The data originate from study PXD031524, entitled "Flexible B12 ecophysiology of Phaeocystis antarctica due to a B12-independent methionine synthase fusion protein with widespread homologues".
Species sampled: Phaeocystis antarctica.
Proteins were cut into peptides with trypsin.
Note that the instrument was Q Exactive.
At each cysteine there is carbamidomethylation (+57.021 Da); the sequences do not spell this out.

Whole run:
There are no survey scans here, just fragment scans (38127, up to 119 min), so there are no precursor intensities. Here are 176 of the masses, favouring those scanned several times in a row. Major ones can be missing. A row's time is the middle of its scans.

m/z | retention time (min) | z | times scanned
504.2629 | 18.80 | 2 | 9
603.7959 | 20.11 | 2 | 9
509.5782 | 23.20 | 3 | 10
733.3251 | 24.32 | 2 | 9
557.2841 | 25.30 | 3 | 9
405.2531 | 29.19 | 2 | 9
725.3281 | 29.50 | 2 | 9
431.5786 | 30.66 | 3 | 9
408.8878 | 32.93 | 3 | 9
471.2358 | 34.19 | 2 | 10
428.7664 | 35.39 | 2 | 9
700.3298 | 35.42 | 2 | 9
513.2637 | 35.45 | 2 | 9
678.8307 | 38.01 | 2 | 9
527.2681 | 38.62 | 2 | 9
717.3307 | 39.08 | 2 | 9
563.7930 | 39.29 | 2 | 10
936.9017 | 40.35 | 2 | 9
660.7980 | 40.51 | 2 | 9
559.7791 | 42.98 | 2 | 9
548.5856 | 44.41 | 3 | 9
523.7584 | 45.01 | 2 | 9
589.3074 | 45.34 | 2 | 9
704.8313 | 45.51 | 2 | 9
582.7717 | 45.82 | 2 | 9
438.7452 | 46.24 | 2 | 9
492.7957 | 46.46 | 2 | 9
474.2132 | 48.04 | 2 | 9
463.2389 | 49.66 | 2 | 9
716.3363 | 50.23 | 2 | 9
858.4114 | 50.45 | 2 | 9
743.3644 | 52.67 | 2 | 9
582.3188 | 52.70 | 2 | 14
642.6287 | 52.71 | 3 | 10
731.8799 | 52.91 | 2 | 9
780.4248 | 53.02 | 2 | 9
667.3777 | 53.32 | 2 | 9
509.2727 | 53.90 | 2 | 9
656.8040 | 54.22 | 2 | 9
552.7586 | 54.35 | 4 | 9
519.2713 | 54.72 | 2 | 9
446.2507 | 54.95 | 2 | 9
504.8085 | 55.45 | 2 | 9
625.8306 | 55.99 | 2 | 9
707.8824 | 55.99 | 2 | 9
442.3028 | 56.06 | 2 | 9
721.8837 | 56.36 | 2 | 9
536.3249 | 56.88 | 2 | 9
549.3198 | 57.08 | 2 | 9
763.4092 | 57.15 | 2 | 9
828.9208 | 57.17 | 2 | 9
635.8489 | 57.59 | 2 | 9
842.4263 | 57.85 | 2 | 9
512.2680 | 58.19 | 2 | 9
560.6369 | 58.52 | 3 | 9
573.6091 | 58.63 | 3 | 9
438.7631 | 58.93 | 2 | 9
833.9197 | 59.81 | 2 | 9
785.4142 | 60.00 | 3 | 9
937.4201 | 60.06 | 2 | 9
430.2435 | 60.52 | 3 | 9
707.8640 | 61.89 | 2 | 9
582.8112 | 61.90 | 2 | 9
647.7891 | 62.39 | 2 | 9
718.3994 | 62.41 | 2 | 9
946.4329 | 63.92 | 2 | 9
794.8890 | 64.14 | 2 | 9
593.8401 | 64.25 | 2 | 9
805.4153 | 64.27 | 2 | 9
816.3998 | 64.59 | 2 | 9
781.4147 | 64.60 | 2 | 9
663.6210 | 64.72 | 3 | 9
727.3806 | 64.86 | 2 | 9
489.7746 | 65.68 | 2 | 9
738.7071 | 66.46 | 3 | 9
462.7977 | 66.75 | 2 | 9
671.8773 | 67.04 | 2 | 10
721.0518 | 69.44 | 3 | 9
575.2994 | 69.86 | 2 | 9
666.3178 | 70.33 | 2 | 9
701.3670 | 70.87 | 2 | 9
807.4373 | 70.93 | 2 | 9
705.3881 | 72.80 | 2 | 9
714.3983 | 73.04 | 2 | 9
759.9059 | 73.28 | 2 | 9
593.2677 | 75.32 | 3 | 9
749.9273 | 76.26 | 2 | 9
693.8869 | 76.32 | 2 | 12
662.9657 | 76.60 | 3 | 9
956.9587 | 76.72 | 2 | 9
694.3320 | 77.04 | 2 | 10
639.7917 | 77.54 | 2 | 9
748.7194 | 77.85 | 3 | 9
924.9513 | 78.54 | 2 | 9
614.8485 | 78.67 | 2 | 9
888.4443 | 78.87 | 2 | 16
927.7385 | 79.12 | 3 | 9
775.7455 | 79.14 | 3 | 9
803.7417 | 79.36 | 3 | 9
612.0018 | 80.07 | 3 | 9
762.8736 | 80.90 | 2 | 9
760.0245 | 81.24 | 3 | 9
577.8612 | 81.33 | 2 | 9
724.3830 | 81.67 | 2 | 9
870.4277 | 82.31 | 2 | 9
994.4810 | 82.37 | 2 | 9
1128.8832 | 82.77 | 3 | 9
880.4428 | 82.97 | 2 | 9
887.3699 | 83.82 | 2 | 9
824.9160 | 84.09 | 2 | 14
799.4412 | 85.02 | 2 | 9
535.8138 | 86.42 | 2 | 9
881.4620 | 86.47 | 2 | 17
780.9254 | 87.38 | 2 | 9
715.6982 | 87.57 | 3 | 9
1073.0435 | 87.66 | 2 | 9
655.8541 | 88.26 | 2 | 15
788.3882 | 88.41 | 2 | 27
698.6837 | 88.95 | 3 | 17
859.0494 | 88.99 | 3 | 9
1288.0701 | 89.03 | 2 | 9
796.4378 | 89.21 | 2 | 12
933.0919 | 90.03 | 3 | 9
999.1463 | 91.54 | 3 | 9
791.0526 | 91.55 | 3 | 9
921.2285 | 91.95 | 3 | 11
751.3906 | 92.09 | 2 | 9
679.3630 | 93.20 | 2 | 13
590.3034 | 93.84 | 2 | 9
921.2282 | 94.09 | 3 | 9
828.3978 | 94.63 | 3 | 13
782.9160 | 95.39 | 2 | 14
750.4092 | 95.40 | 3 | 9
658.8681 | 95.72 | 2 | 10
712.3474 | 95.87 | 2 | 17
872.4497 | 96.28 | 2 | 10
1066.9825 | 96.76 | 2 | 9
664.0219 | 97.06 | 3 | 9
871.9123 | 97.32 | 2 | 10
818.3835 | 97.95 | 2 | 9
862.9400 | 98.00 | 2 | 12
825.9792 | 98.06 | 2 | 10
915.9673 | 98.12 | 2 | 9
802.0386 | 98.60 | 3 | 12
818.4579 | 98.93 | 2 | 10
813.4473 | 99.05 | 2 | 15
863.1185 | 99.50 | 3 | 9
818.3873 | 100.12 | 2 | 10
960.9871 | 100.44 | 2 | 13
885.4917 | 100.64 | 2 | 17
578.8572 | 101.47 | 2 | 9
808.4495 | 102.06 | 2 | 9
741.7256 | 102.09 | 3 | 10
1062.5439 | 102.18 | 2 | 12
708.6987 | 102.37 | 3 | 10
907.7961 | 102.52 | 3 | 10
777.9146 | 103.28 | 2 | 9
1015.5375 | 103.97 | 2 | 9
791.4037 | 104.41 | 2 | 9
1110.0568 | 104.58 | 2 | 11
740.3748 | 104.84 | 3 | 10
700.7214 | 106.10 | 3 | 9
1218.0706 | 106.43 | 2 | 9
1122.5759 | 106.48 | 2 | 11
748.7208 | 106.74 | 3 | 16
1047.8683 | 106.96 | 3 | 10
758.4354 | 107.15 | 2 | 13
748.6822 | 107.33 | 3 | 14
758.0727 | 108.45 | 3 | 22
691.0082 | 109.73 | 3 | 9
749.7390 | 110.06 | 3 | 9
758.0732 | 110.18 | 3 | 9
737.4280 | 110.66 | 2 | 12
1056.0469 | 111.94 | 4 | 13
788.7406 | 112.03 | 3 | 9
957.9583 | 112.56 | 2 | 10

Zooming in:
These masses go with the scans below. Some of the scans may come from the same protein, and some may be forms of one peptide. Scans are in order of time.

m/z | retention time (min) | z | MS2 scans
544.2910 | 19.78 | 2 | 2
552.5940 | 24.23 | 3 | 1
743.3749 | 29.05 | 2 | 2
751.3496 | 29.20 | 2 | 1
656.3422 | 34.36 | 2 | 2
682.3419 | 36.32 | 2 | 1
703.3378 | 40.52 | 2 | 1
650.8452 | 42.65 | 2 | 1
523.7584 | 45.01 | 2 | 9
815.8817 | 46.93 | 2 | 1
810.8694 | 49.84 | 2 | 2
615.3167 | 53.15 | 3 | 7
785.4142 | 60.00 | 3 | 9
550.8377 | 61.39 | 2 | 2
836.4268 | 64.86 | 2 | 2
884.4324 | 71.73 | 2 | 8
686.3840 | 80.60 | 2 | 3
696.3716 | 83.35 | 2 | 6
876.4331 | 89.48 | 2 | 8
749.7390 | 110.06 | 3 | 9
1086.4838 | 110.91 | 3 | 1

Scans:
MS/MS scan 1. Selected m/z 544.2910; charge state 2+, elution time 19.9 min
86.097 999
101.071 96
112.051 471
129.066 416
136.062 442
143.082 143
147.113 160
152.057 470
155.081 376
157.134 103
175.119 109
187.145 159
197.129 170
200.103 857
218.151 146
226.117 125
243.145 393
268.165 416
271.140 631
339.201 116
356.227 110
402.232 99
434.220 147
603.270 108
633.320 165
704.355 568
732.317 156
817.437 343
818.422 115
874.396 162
Ion assignments:
147.113: y1 +K
218.151: y2 +A
434.220: y4 +SE
633.320: y6 +AQ
704.355: y7 +A
817.437: y8 +L
129.066: b2 +AG
200.103: b3 +A
271.140: b4 +A
101.071: a2
243.145: a4
143.082: int. AA
86.097: immonium L/I
Assignment: AGAALAAQSEAK [0.99]
Protein: Uncharacterized protein (PANT1444_LOCUS1654, A0A7S0DYN5)

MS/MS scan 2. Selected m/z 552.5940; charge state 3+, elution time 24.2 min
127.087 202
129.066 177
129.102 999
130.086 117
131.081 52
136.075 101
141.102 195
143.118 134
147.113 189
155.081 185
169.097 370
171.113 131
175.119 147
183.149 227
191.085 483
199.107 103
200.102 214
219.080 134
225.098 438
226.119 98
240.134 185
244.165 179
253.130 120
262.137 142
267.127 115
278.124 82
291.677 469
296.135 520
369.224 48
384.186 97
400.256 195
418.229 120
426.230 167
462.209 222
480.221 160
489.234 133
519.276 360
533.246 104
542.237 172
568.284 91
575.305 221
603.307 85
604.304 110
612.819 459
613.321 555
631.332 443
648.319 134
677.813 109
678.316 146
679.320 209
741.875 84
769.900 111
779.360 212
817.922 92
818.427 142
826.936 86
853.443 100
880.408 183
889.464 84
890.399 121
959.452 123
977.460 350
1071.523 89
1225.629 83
Ion assignments:
147.113: y1 +K
262.137: y2 +D
418.229: y4 +GV
519.276: y5 +T
648.319: y6 +E
779.360: y7 +M
880.408: y8 +T
977.460: y9 +P
489.234: y9++
225.098: b2 +SH
296.135: b3 +A
480.221: b5 +PS
679.320: b7 +AQ
129.102: y1-H2O
130.086: y1-NH3
959.452: y9-H2O
278.124: b3-H2O
462.209: b5-H2O
533.246: b6-H2O
267.127: b6-H2O++
384.186: int. PSAQ
Assignment: SHAPSAQPTMETGVDK [0.99]
Protein: Peptidase S8/S53 domain-containing protein (PANT1444_LOCUS701, A0A7S0HBK3)

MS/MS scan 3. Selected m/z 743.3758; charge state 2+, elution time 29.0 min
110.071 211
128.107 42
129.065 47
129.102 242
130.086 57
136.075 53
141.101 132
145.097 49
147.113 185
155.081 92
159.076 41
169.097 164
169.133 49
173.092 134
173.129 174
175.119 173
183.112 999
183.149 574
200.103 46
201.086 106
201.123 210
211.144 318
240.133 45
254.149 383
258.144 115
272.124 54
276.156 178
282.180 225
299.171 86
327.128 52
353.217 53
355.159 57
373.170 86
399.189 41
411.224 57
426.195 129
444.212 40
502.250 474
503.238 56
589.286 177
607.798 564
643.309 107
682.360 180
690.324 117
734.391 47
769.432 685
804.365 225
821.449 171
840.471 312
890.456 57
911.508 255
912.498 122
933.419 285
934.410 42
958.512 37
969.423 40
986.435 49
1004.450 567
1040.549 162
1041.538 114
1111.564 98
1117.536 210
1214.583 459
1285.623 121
Ion assignments:
147.113: y1 +K
276.156: y2 +E
502.250: y4 +PE
589.286: y5 +S
690.324: y6 +T
804.365: y7 +N
933.419: y8 +E
1004.450: y9 +A
1117.536: y10 +L
1214.583: y11 +P
607.798: y11++
1285.623: y12 +A
643.309: y12++
201.123: b2 +VT
129.102: y1-H2O
130.086: y1-NH3
258.144: y2-H2O
986.435: y9-H2O
183.112: b2-H2O
254.149: b3-H2O
173.129: a2
141.101: int. AP-CO
145.097: int. TA-CO
155.081: int. TA-H2O
169.097: int. AP
173.092: int. TA
183.149: int. PL-CO
201.086: int. AE
211.144: int. PL
282.180: int. APL
353.217: int. APLA
411.224: int. PLAE
Assignment: VTAPLAENTSPEEK [0.99]
Protein: GMP synthase (glutamine-hydrolyzing) (PANT1444_LOCUS6923, A0A7S0HDV0)

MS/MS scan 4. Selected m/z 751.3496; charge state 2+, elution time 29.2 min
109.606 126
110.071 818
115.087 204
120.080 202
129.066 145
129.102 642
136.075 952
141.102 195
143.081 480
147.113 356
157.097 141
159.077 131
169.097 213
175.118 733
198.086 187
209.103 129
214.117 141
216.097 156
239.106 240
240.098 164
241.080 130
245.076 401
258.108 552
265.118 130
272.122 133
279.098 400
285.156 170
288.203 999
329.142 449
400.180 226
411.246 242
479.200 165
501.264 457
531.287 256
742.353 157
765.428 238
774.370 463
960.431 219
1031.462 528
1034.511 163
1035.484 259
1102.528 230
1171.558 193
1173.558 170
Ion assignments: no assignments
Assignment: not identified

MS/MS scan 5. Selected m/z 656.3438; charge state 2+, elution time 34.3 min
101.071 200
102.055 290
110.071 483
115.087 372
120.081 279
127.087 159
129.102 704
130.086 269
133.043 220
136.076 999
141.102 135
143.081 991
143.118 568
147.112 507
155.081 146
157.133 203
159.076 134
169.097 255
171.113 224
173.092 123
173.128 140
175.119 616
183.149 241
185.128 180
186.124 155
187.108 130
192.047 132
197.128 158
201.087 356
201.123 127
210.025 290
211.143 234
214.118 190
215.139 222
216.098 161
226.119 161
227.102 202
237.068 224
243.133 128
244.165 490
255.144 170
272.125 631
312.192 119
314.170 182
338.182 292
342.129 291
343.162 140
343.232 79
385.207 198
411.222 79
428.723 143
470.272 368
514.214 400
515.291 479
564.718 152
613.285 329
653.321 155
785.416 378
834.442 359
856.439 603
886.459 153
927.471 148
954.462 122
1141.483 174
Ion assignments:
147.112: y1 +K
244.165: y2 +P
343.232: y3 +V
856.439: y8
428.723: y8++
927.471: y9 +A
143.081: b2 +AA
272.125: b3 +E
385.207: b4 +L
129.102: y1-H2O
130.086: y1-NH3
115.087: a2
314.170: int. AEL
342.129: int. PED
411.222: int. ELAP
514.214: int. PEDTA
613.285: int. PEDTAV
102.055: immonium E
Assignment: AAELAPEDTAVPK [0.99]
Protein: peptidylprolyl isomerase (PANT1444_LOCUS4283, A0A7S0HG83)

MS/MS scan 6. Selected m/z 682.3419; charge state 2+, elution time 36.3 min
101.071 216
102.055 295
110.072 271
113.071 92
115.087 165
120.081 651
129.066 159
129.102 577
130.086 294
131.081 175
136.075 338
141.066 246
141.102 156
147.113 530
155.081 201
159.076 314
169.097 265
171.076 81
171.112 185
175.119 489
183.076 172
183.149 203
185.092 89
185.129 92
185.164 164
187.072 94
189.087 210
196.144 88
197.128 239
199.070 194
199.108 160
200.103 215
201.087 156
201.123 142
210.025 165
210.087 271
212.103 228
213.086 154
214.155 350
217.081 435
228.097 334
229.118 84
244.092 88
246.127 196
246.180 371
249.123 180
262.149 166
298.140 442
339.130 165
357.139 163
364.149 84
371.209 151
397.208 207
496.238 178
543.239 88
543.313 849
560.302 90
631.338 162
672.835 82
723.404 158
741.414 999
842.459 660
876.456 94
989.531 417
Ion assignments:
147.113: y1 +K
246.180: y2 +V
543.313: y5 +PAE
741.414: y7 +PT
371.209: y7++
842.459: y8 +T
989.531: y9 +F
159.076: b2 +GT
129.102: y1-H2O
130.086: y1-NH3
723.404: y7-H2O
141.066: b2-H2O
228.097: b3-H2O
357.139: b4-H2O
131.081: a2
298.140: int. PAE
364.149: int. SEF
397.208: int. TPTP
496.238: int. PTPAE
102.055: immonium E
120.081: immonium F
Assignment: GTSEFTPTPAEVK [0.99]
Protein: Uncharacterized protein (PANT1444_LOCUS8429, A0A7S0EI70)

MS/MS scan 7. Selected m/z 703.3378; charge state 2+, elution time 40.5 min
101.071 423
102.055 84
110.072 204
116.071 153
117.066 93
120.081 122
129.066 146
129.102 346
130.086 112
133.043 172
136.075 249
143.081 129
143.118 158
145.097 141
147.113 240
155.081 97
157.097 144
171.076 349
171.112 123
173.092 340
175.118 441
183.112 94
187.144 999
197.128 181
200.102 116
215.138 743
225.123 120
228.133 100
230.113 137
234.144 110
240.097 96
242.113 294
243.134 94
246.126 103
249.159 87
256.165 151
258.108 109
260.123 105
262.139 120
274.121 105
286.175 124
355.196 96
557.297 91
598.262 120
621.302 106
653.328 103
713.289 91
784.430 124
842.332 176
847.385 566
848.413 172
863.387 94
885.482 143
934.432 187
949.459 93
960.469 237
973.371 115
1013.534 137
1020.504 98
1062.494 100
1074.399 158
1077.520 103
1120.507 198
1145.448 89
Ion assignments:
147.113: y1 +K
262.139: y2 +D
863.387: y7
934.432: y8 +A
1062.494: y9 +Q
215.138: b2 +TL
129.102: y1-H2O
130.086: y1-NH3
197.128: b2-H2O
187.144: a2
101.071: immonium Q
102.055: immonium E
133.043: immonium C(cam)
Assignment: TLEQACNDVLDK [0.99]
Protein: Saposin B-type domain-containing protein (PANT1444_LOCUS15511, A0A7S0F1M7)

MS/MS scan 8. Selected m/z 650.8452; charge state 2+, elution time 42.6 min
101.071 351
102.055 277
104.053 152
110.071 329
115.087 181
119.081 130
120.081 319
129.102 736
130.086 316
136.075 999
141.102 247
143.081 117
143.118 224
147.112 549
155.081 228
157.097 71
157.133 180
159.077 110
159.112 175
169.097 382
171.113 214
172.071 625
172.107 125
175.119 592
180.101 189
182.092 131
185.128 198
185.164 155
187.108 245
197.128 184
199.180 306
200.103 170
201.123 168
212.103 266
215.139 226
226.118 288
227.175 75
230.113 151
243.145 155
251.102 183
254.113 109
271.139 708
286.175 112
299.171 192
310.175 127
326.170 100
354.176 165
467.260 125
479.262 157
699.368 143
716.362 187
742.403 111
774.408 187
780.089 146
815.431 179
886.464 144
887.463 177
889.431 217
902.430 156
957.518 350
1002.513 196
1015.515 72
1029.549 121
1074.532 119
Ion assignments:
147.112: y1 +K
957.518: y9
479.262: y9++
172.071: b2 +NG
271.139: b3 +V
129.102: y1-H2O
130.086: y1-NH3
254.113: b3-NH3
243.145: a3
101.071: immonium Q
Assignment: NGVAPGAQILACK as its M+2 isotope [0.45]
Protein: Peptidase S8/S53 domain-containing protein (PANT1444_LOCUS701, A0A7S0HBK3), if the peptide is right

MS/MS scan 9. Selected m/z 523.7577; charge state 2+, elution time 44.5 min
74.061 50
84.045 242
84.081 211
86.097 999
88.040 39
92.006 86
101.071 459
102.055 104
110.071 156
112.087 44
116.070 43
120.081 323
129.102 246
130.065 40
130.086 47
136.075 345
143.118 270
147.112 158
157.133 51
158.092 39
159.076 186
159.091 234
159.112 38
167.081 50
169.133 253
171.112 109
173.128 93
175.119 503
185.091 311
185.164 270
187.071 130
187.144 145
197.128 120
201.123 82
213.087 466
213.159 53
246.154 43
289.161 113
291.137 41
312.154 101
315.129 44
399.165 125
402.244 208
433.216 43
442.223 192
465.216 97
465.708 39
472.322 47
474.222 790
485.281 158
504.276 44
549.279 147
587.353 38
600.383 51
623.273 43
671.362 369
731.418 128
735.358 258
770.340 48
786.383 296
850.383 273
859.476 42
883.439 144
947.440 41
Ion assignments: no assignments
Assignment: unknown

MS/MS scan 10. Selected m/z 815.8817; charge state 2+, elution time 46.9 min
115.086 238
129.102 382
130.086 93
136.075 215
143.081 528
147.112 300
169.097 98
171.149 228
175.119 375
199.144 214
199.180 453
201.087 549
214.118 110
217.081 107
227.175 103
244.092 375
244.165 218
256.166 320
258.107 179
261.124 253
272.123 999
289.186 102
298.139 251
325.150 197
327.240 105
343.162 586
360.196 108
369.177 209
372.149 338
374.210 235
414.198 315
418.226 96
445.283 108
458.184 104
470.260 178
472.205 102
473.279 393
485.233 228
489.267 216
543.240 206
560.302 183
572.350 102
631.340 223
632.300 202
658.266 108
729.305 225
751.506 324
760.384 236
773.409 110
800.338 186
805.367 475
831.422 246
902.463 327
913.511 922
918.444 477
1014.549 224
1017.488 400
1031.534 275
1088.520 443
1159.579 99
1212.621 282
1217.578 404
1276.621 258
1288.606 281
Ion assignments:
147.112: y1 +K
289.186: y3 +AA
418.226: y4 +E
489.267: y5 +A
560.302: y6 +A
631.340: y7 +A
760.384: y8 +E
831.422: y9 +A
902.463: y10 +A
1017.488: y11 +D
1088.520: y12 +A
1217.578: y13 +E
1288.606: y14 +A
143.081: b2 +AA
272.123: b3 +E
343.162: b4 +A
414.198: b5 +A
543.240: b6 +E
729.305: b8 +AD
800.338: b9 +A
129.102: y1-H2O
130.086: y1-NH3
325.150: b4-H2O
115.086: a2
201.087: int. AE
214.118: int. AAA
258.107: int. ADA
Assignment: AAEAAEADAAEAAAEAAK [0.99]
Protein: Uncharacterized protein (PANT1444_LOCUS8429, A0A7S0EI70)
Likely interfering peptide: VVGVDM(ox)TPTQIEVAR/2 at m/z 815.93, with y1 175.119, b2 199.144, b3 256.166, b5 470.260, y8 913.511, y11 1276.621

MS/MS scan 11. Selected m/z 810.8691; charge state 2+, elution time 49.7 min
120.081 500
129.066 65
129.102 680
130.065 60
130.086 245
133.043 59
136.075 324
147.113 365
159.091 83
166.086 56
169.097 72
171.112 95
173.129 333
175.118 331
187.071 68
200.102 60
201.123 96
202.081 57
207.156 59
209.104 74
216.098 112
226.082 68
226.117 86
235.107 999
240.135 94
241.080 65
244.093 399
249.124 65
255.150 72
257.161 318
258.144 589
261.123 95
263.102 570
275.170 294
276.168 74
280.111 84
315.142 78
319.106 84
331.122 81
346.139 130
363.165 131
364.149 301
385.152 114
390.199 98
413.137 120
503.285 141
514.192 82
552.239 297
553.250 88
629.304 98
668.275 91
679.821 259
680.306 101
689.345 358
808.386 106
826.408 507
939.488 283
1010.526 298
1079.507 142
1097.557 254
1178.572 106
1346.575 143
Ion assignments:
147.113: y1 +K
275.170: y2 +Q
390.199: y3 +D
503.285: y4 +L
689.345: y6 +AD
826.408: y7 +H
939.488: y8 +I
1010.526: y9 +A
1097.557: y10 +S
629.304: y11++ +C
679.821: y12++ +T
263.102: b2 +DF
364.149: b3 +T
1346.575: b12
129.102: y1-H2O
130.086: y1-NH3
257.161: y2-H2O
258.144: y2-NH3
808.386: y7-H2O
346.139: b3-H2O
235.107: a2
187.071: int. AD
209.104: int. HA
216.098: int. DQ-CO
244.093: int. DQ
249.124: int. FT
319.106: int. CSA
120.081: immonium F
133.043: immonium C(cam)
Assignment: DFTCSAIHADLDQK [0.99]
Protein: RNA helicase (PANT1444_LOCUS18692, A0A6T7TRS1)

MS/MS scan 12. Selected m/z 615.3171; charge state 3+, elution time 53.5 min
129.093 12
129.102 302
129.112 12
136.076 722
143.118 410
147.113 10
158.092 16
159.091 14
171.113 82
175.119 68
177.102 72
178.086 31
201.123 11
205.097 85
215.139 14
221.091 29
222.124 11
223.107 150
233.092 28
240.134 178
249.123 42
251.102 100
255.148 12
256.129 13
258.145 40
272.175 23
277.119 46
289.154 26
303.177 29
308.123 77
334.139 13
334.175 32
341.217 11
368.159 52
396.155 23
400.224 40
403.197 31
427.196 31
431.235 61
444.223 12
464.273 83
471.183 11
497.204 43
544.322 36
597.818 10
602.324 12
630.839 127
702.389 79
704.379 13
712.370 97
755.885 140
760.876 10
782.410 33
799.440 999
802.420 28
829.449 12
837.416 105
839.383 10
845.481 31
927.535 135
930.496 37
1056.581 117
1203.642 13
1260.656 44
Ion assignments:
175.119: y1 +R
303.177: y2 +Q
431.235: y3 +Q
544.322: y4 +I
702.389: y6 +SA
799.440: y7 +P
400.224: y7++
927.535: y8 +K
464.273: y8++
1056.581: y9 +E
1203.642: y10 +F
602.324: y10++
1260.656: y11 +G
630.839: y11++
712.370: y12++ +Y
755.885: y13++ +S
837.416: y14++ +Y
171.113: b2 +GI
334.175: b3 +Y
158.092: y1-NH3
782.410: y7-NH3
403.197: b4-H2O
143.118: a2
177.102: int. GF-CO
205.097: int. GF
221.091: int. YG
223.107: int. YS-CO
233.092: int. YS-H2O
240.134: int. EK-H2O
249.123: int. FE-CO
251.102: int. YS
256.129: int. PSA
258.145: int. EK
277.119: int. FE
308.123: int. SYG
334.139: int. GFE
368.159: int. YGF
471.183: int. YSYG
497.204: int. YGFE
129.112: immonium R
136.076: immonium Y
Assignment: GIYSYGFEKPSAIQQR [0.99]
Protein: RNA helicase (PANT1444_LOCUS18692, A0A6T7TRS1)

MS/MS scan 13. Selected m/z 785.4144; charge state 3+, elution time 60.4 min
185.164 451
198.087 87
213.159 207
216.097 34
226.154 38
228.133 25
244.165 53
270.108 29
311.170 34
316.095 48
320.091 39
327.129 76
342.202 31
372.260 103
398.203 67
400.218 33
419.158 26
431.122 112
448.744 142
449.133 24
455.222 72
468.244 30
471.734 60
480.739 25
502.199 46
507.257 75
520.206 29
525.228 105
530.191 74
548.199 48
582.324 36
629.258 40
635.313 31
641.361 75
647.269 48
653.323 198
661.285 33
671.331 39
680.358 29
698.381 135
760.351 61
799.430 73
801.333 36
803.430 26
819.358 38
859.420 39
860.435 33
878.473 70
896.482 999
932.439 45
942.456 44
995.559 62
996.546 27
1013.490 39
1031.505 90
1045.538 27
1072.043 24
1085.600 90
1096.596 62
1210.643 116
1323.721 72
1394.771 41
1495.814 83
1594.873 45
Ion assignments:
244.165: y2 +PK
372.260: y3 +K
641.361: y6 +PGD
698.381: y7 +G
799.430: y8 +T
400.218: y8++
896.482: y9 +P
448.744: y9++
995.559: y10 +V
1096.596: y11 +T
1210.643: y12 +N
1323.721: y13 +I
1394.771: y14 +A
1495.814: y15 +T
1594.873: y16 +V
213.159: b2 +VI
342.202: b3 +E
661.285: b6 +GM(ox)D
760.351: b7 +V
859.420: b8 +V
1031.505: b10 +TA
226.154: y2-H2O
878.473: y9-H2O
942.456: b9-H2O
1013.490: b10-H2O
185.164: a2
198.087: int. NT-H2O
216.097: int. NT
228.133: int. IN
270.108: int. PGD
320.091: int. GM(ox)D
327.129: int. GPGD
398.203: int. PGDK
419.158: int. GM(ox)DV
449.133: int. EGM(ox)D
525.228: int. PTGPGD
Assignment: VIEGM(ox)DVVTAINTVPTGPGDKPK [0.99]
Protein: Peptidyl-prolyl cis-trans isomerase (PANT1444_LOCUS16962, A0A6T7TC19)

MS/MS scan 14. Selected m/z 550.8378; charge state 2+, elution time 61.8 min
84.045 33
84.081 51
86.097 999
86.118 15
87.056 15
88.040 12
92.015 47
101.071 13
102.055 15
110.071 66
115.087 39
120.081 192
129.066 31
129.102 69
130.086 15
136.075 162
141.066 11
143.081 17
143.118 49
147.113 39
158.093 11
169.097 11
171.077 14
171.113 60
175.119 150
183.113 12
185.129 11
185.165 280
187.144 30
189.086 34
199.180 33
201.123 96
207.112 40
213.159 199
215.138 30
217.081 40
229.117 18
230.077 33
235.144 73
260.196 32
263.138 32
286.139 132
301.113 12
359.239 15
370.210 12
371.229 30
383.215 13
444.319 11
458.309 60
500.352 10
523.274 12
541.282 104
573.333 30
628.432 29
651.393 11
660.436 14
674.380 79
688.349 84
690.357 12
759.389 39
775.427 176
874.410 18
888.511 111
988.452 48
Ion assignments:
175.119: y1 +R
359.239: y3 +LA
458.309: y4 +V
573.333: y5 +D
674.380: y6 +T
775.427: y7 +T
888.511: y8 +I
213.159: b2 +VL
158.093: y1-NH3
185.165: a2
185.129: int. LA
187.144: int. IT-CO
189.086: int. TD-CO
215.138: int. IT
217.081: int. TD
86.097: immonium L/I
88.040: immonium D
Assignment: VLITTDVLAR [0.99]
Protein: RNA helicase (PANT1444_LOCUS18692, A0A6T7TRS1)
Likely interfering peptide: LGDIYVNDAFGTAHR/3 at m/z 550.27, with b2 171.113, b3 286.139, y3 383.215, y5 541.282, y6 688.349, y7 759.389, y8 874.410, y9 988.452

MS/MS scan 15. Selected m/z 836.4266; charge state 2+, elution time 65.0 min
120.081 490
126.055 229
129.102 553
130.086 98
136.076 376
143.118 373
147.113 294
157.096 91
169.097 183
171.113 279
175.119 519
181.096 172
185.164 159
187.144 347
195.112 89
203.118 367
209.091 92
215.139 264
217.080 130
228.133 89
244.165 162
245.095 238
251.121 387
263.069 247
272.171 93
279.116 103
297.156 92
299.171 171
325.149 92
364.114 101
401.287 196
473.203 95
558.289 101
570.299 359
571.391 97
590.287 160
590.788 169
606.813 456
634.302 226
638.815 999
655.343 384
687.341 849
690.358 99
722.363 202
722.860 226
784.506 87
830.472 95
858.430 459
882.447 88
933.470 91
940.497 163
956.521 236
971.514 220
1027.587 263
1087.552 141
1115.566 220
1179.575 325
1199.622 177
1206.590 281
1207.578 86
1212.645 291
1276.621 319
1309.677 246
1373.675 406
Ion assignments:
147.113: y1 +K
1179.575: y11
590.287: y11++
1276.621: y12 +P
638.815: y12++
1373.675: y13 +P
687.341: y13++
171.113: b2 +AV
299.171: b3 +Q
129.102: y1-H2O
130.086: y1-NH3
1115.566: y11-CH4SO
558.289: y11-CH4SO++
606.813: y12-CH4SO++
1309.677: y13-CH4SO
655.343: y13-CH4SO++
143.118: a2
120.081: immonium F
590.788: y11++ isotope
Assignment: AVQPPPAEADFLM(ox)AAK [0.90]
Protein: Uncharacterized protein (PANT1444_LOCUS1654, A0A7S0DYN5)

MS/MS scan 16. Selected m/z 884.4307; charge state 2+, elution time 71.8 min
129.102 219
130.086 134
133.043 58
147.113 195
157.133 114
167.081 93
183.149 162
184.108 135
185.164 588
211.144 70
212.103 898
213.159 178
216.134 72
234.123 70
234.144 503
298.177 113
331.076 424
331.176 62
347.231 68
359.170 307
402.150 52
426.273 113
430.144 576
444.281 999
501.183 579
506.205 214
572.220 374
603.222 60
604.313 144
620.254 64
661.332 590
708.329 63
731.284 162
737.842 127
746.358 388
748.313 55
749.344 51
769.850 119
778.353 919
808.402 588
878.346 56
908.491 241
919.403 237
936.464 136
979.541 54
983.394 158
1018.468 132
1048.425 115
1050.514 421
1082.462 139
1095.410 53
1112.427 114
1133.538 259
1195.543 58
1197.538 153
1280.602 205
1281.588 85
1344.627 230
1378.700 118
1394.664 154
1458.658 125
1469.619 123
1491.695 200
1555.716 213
Ion assignments:
147.113: y1 +K
234.144: y2 +S
347.231: y3 +L
444.281: y4 +P
604.313: y5 +C
661.332: y6 +G
808.402: y7 +F
936.464: y8 +Q
1050.514: y9 +N
1197.538: y10 +M(ox)
1344.627: y11 +F
1458.658: y12 +N
1555.716: y13 +P
778.353: y13++
213.159: b2 +VI
129.102: y1-H2O
130.086: y1-NH3
216.134: y2-H2O
426.273: y4-H2O
1133.538: y10-CH4SO
1280.602: y11-CH4SO
1491.695: y13-CH4SO
746.358: y13-CH4SO++
769.850: y13-NH3++
185.164: a2
183.149: int. IP-CO
184.108: int. PN-CO
211.144: int. IP
212.103: int. PN
298.177: int. PLS
359.170: int. PNF
506.205: int. PNFM(ox)
620.254: int. PNFM(ox)N
748.313: int. PNFM(ox)NQ
133.043: immonium C(cam)
Assignment: VIPNFM(ox)NQFGCPLSK [0.99]
Protein: Peptidyl-prolyl cis-trans isomerase (PANT1444_LOCUS16962, A0A6T7TC19)

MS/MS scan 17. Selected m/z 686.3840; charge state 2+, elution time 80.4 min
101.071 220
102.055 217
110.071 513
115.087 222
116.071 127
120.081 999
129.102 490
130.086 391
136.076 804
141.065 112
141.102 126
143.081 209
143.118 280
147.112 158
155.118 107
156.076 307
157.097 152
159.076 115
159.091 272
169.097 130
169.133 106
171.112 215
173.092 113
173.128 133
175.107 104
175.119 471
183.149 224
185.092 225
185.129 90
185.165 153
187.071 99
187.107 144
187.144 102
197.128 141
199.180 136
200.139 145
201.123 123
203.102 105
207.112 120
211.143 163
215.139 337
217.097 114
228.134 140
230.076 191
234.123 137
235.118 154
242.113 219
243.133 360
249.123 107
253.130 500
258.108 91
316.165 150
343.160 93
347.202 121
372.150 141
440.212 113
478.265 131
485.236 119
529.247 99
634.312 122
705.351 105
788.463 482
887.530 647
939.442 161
Ion assignments:
175.119: y1 +R
347.202: y3 +TA
788.463: y7
887.530: y8 +V
143.081: b2 +AA
258.108: b3 +D
372.150: b4 +N
485.236: b5 +I
115.087: a2
101.071: immonium Q
Assignment: AADNIVTQVLTAR [0.99]
Protein: GMP synthase (glutamine-hydrolyzing) (PANT1444_LOCUS6923, A0A7S0HDV0)

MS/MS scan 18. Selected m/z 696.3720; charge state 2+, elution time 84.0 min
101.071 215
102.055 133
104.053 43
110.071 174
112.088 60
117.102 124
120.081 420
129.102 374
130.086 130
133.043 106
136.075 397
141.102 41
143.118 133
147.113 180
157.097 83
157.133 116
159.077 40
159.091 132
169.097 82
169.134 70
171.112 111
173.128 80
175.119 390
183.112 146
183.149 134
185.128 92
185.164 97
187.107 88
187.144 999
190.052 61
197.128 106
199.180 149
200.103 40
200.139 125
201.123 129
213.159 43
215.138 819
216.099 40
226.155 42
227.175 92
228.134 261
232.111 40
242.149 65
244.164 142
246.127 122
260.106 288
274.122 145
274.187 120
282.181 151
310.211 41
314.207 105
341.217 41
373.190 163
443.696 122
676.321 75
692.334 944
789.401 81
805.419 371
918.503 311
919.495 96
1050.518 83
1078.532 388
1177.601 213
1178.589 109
Ion assignments:
175.119: y1 +R
274.187: y2 +V
676.321: y6
789.401: y7 +L
1050.518: y9 +NF
157.097: b2 +GV
228.134: b3 +A
341.217: b4 +I
129.102: a2
200.139: a3
112.088: immonium R-NH3
120.081: immonium F
Assignment: GVAINFLTADDVR as its M+1 isotope [0.75]
Protein: RNA helicase (PANT1444_LOCUS18692, A0A6T7TRS1), if the peptide is right

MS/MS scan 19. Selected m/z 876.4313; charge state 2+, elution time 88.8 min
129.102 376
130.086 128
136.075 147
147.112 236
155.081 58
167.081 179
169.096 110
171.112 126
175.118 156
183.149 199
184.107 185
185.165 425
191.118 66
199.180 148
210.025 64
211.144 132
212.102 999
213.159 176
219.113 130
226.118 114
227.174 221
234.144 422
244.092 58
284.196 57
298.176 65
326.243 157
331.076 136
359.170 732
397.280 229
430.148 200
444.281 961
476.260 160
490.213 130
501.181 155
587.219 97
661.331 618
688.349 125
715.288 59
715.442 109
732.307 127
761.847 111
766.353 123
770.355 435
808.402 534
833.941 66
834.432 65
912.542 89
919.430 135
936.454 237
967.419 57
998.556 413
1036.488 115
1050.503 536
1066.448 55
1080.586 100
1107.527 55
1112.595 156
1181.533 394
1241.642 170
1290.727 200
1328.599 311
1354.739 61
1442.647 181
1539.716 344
Compared with scan 16, this peptide measures about 16.00 Da lighter. The peaks in common include scan 16's b2, y1, y2, y4, y6, y7, y8 and y9. Moved by the same mass, divided by the ion's charge: scan 16's y10 to 1181.533, y11 to 1328.599, y12 to 1442.647, y13 to 1539.716, y13++ to 770.355.
Ion assignments:
147.112: y1 +K
234.144: y2 +S
444.281: y4 +PL
661.331: y6 +GC
808.402: y7 +F
936.454: y8 +Q
1050.503: y9 +N
1181.533: y10 +M
1328.599: y11 +F
1442.647: y12 +N
1539.716: y13 +P
770.355: y13++
213.159: b2 +VI
129.102: y1-H2O
130.086: y1-NH3
919.430: y8-NH3
761.847: y13-NH3++
185.165: a2
183.149: int. IP-CO
184.107: int. PN-CO
211.144: int. IP
212.102: int. PN
298.176: int. PLS
359.170: int. PNF
490.213: int. PNFM
732.307: int. PNFMNQ
Assignment: VIPNFMNQFGCPLSK [0.99]
Protein: Peptidyl-prolyl cis-trans isomerase (PANT1444_LOCUS16962, A0A6T7TC19)

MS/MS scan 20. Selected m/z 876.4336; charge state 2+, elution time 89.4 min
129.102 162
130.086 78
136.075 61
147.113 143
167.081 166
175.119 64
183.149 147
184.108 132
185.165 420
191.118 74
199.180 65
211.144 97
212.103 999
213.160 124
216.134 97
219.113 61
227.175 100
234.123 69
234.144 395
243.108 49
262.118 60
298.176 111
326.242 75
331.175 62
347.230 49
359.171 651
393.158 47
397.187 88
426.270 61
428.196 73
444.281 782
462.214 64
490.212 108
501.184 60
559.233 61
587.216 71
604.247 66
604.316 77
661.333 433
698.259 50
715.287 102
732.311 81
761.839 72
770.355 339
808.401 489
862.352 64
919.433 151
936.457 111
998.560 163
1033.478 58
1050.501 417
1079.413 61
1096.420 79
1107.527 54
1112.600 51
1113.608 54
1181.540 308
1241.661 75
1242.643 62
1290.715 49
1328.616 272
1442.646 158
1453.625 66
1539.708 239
The same precursor as scan 19. Shared peaks include that scan's y7, y8, y9, y10, y11, y12, y13 and y13++.
Ion assignments:
147.113: y1 +K
234.144: y2 +S
347.230: y3 +L
444.281: y4 +P
604.316: y5 +C
661.333: y6 +G
808.401: y7 +F
936.457: y8 +Q
1050.501: y9 +N
1181.540: y10 +M
1328.616: y11 +F
1442.646: y12 +N
1539.708: y13 +P
770.355: y13++
213.160: b2 +VI
129.102: y1-H2O
130.086: y1-NH3
216.134: y2-H2O
426.270: y4-H2O
919.433: y8-NH3
1033.478: y9-NH3
761.839: y13-NH3++
185.165: a2
183.149: int. IP-CO
184.108: int. PN-CO
211.144: int. IP
212.103: int. PN
234.123: int. NF-CO
243.108: int. NQ
262.118: int. NF
298.176: int. PLS
359.171: int. PNF
393.158: int. NFM
428.196: int. GCPL
490.212: int. PNFM
732.311: int. PNFMNQ
Assignment: VIPNFMNQFGCPLSK [0.99]
Protein: Peptidyl-prolyl cis-trans isomerase (PANT1444_LOCUS16962, A0A6T7TC19)

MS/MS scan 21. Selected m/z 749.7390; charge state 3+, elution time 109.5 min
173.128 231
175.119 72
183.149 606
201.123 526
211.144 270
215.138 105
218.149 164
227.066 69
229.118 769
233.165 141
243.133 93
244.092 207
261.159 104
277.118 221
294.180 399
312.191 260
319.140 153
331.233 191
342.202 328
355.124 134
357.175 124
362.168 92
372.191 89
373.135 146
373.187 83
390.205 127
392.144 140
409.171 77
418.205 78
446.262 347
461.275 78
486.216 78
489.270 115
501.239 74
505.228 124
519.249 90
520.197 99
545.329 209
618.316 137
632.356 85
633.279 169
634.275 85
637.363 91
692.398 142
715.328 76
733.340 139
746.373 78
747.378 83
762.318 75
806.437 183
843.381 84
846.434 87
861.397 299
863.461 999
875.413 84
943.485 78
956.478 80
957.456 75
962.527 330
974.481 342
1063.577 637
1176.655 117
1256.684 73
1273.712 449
Ion assignments:
218.149: y2 +AK
331.233: y3 +L
446.262: y4 +D
545.329: y5 +V
692.398: y6 +F
806.437: y7 +N
863.461: y8 +G
962.527: y9 +V
1063.577: y10 +T
1176.655: y11 +I
1273.712: y12 +P
637.363: y12++
229.118: b2 +VE
342.202: b3 +L
489.270: b4 +F
618.316: b5 +E
733.340: b6 +D
861.397: b7 +Q
974.481: b8 +L
846.434: y8-NH3
1256.684: y12-NH3
715.328: b6-H2O
843.381: b7-H2O
956.478: b8-H2O
957.456: b8-NH3
201.123: a2
461.275: a4
183.149: int. LP-CO
211.144: int. LP
215.138: int. IT
233.165: int. LF-CO
243.133: int. EL
244.092: int. DQ
261.159: int. LF
277.118: int. FE
294.180: int. PIT-H2O
312.191: int. PIT
319.140: int. GNF
355.124: int. EDQ-H2O
357.175: int. DQL
362.168: int. FVD
372.191: int. ELF-H2O
373.135: int. EDQ
390.205: int. ELF
392.144: int. FED
418.205: int. VGNF
486.216: int. EDQL
505.228: int. LFED
Assignment: VELFEDQLPITVGNFVDLAK [0.90]
Protein: Peptidyl-prolyl cis-trans isomerase (PANT1444_LOCUS16962, A0A6T7TC19)

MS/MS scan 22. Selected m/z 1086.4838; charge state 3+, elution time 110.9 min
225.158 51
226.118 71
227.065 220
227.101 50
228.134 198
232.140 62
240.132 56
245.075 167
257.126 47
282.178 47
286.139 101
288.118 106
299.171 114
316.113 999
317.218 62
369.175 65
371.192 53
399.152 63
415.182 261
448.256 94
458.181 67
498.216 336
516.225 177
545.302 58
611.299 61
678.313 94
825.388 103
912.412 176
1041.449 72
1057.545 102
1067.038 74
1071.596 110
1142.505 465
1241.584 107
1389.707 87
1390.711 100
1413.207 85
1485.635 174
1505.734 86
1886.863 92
Ion assignments:
317.218: y3 +GLK
448.256: y4 +M
678.313: y6 +DD
825.388: y7 +F
912.412: y8 +S
1041.449: y9 +E
1142.505: y10 +T
1241.584: y11 +V
1485.635: y13 +DE
245.075: b2 +(ac)-SD
316.113: b3 +A
415.182: b4 +V
516.225: b5 +T
227.065: b2-H2O
498.216: b5-H2O
611.299: b6-H2O
288.118: a3
228.134: int. LN
286.139: int. DAV
Assignment: (ac)-SDAVTLNDDGLVETNWDEVTESFDDMGLK [0.90]
Protein: RNA helicase (PANT1444_LOCUS18692, A0A6T7TRS1)

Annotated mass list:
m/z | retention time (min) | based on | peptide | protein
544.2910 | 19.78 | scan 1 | AGAALAAQSEAK | Uncharacterized protein (A0A7S0DYN5)
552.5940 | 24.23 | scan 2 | SHAPSAQPTMETGVDK | Peptidase S8/S53 domain-containing protein (A0A7S0HBK3)
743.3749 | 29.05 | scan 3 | VTAPLAENTSPEEK | GMP synthase (glutamine-hydrolyzing) (A0A7S0HDV0)
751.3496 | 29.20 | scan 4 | unknown | -
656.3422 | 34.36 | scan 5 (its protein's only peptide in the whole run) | AAELAPEDTAVPK | peptidylprolyl isomerase (A0A7S0HG83) (rests on one peptide)
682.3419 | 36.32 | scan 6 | GTSEFTPTPAEVK | Uncharacterized protein (A0A7S0EI70)
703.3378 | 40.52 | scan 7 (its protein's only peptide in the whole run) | TLEQACNDVLDK | Saposin B-type domain-containing protein (A0A7S0F1M7) (rests on one peptide)
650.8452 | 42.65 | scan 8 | NGVAPGAQILACK as its M+2 isotope (only a guess) | Peptidase S8/S53 domain-containing protein (A0A7S0HBK3), if the peptide is right
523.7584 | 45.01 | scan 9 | unknown | -
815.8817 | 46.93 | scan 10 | AAEAAEADAAEAAAEAAK | Uncharacterized protein (A0A7S0EI70)
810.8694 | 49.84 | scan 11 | DFTCSAIHADLDQK | RNA helicase (A0A6T7TRS1)
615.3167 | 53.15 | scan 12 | GIYSYGFEKPSAIQQR | RNA helicase (A0A6T7TRS1)
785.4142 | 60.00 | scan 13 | VIEGM(ox)DVVTAINTVPTGPGDKPK | Peptidyl-prolyl cis-trans isomerase (A0A6T7TC19)
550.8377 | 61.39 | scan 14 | VLITTDVLAR | RNA helicase (A0A6T7TRS1)
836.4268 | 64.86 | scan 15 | AVQPPPAEADFLM(ox)AAK | Uncharacterized protein (A0A7S0DYN5)
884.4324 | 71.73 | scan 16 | VIPNFM(ox)NQFGCPLSK | Peptidyl-prolyl cis-trans isomerase (A0A6T7TC19)
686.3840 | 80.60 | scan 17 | AADNIVTQVLTAR | GMP synthase (glutamine-hydrolyzing) (A0A7S0HDV0)
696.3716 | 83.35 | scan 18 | GVAINFLTADDVR as its M+1 isotope (uncertain) | RNA helicase (A0A6T7TRS1), if the peptide is right
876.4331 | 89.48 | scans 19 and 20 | VIPNFMNQFGCPLSK | Peptidyl-prolyl cis-trans isomerase (A0A6T7TC19)
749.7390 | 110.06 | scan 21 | VELFEDQLPITVGNFVDLAK | Peptidyl-prolyl cis-trans isomerase (A0A6T7TC19)
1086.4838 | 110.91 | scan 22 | (ac)-SDAVTLNDDGLVETNWDEVTESFDDMGLK | RNA helicase (A0A6T7TRS1)

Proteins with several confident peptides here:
- Scans 1 and 15: 2 peptides of Uncharacterized protein (PANT1444_LOCUS1654, A0A7S0DYN5). These scans cover residues 23-38 and 281-292 of its 344 residues.
- Scans 3 and 17: 2 peptides of GMP synthase (glutamine-hydrolyzing) (PANT1444_LOCUS6923, A0A7S0HDV0). These scans cover residues 304-317 and 545-557 of its 643 residues.
- Scans 6 and 10: 2 peptides of Uncharacterized protein (PANT1444_LOCUS8429, A0A7S0EI70). These scans cover residues 270-282 and 432-449 of its 600 residues.
- Scans 11, 12, 14 and 22: 4 peptides of RNA helicase (PANT1444_LOCUS18692, A0A6T7TRS1). These scans cover residues 2-30, 36-51, 285-298 and 314-323 of its 395 residues. Scan 18 may belong here too.
- Scans 13, 16, 19, 20 and 21: 3 peptides of Peptidyl-prolyl cis-trans isomerase (PANT1444_LOCUS16962, A0A6T7TC19). These scans cover residues 49-68, 80-94 and 185-207 of its 218 residues.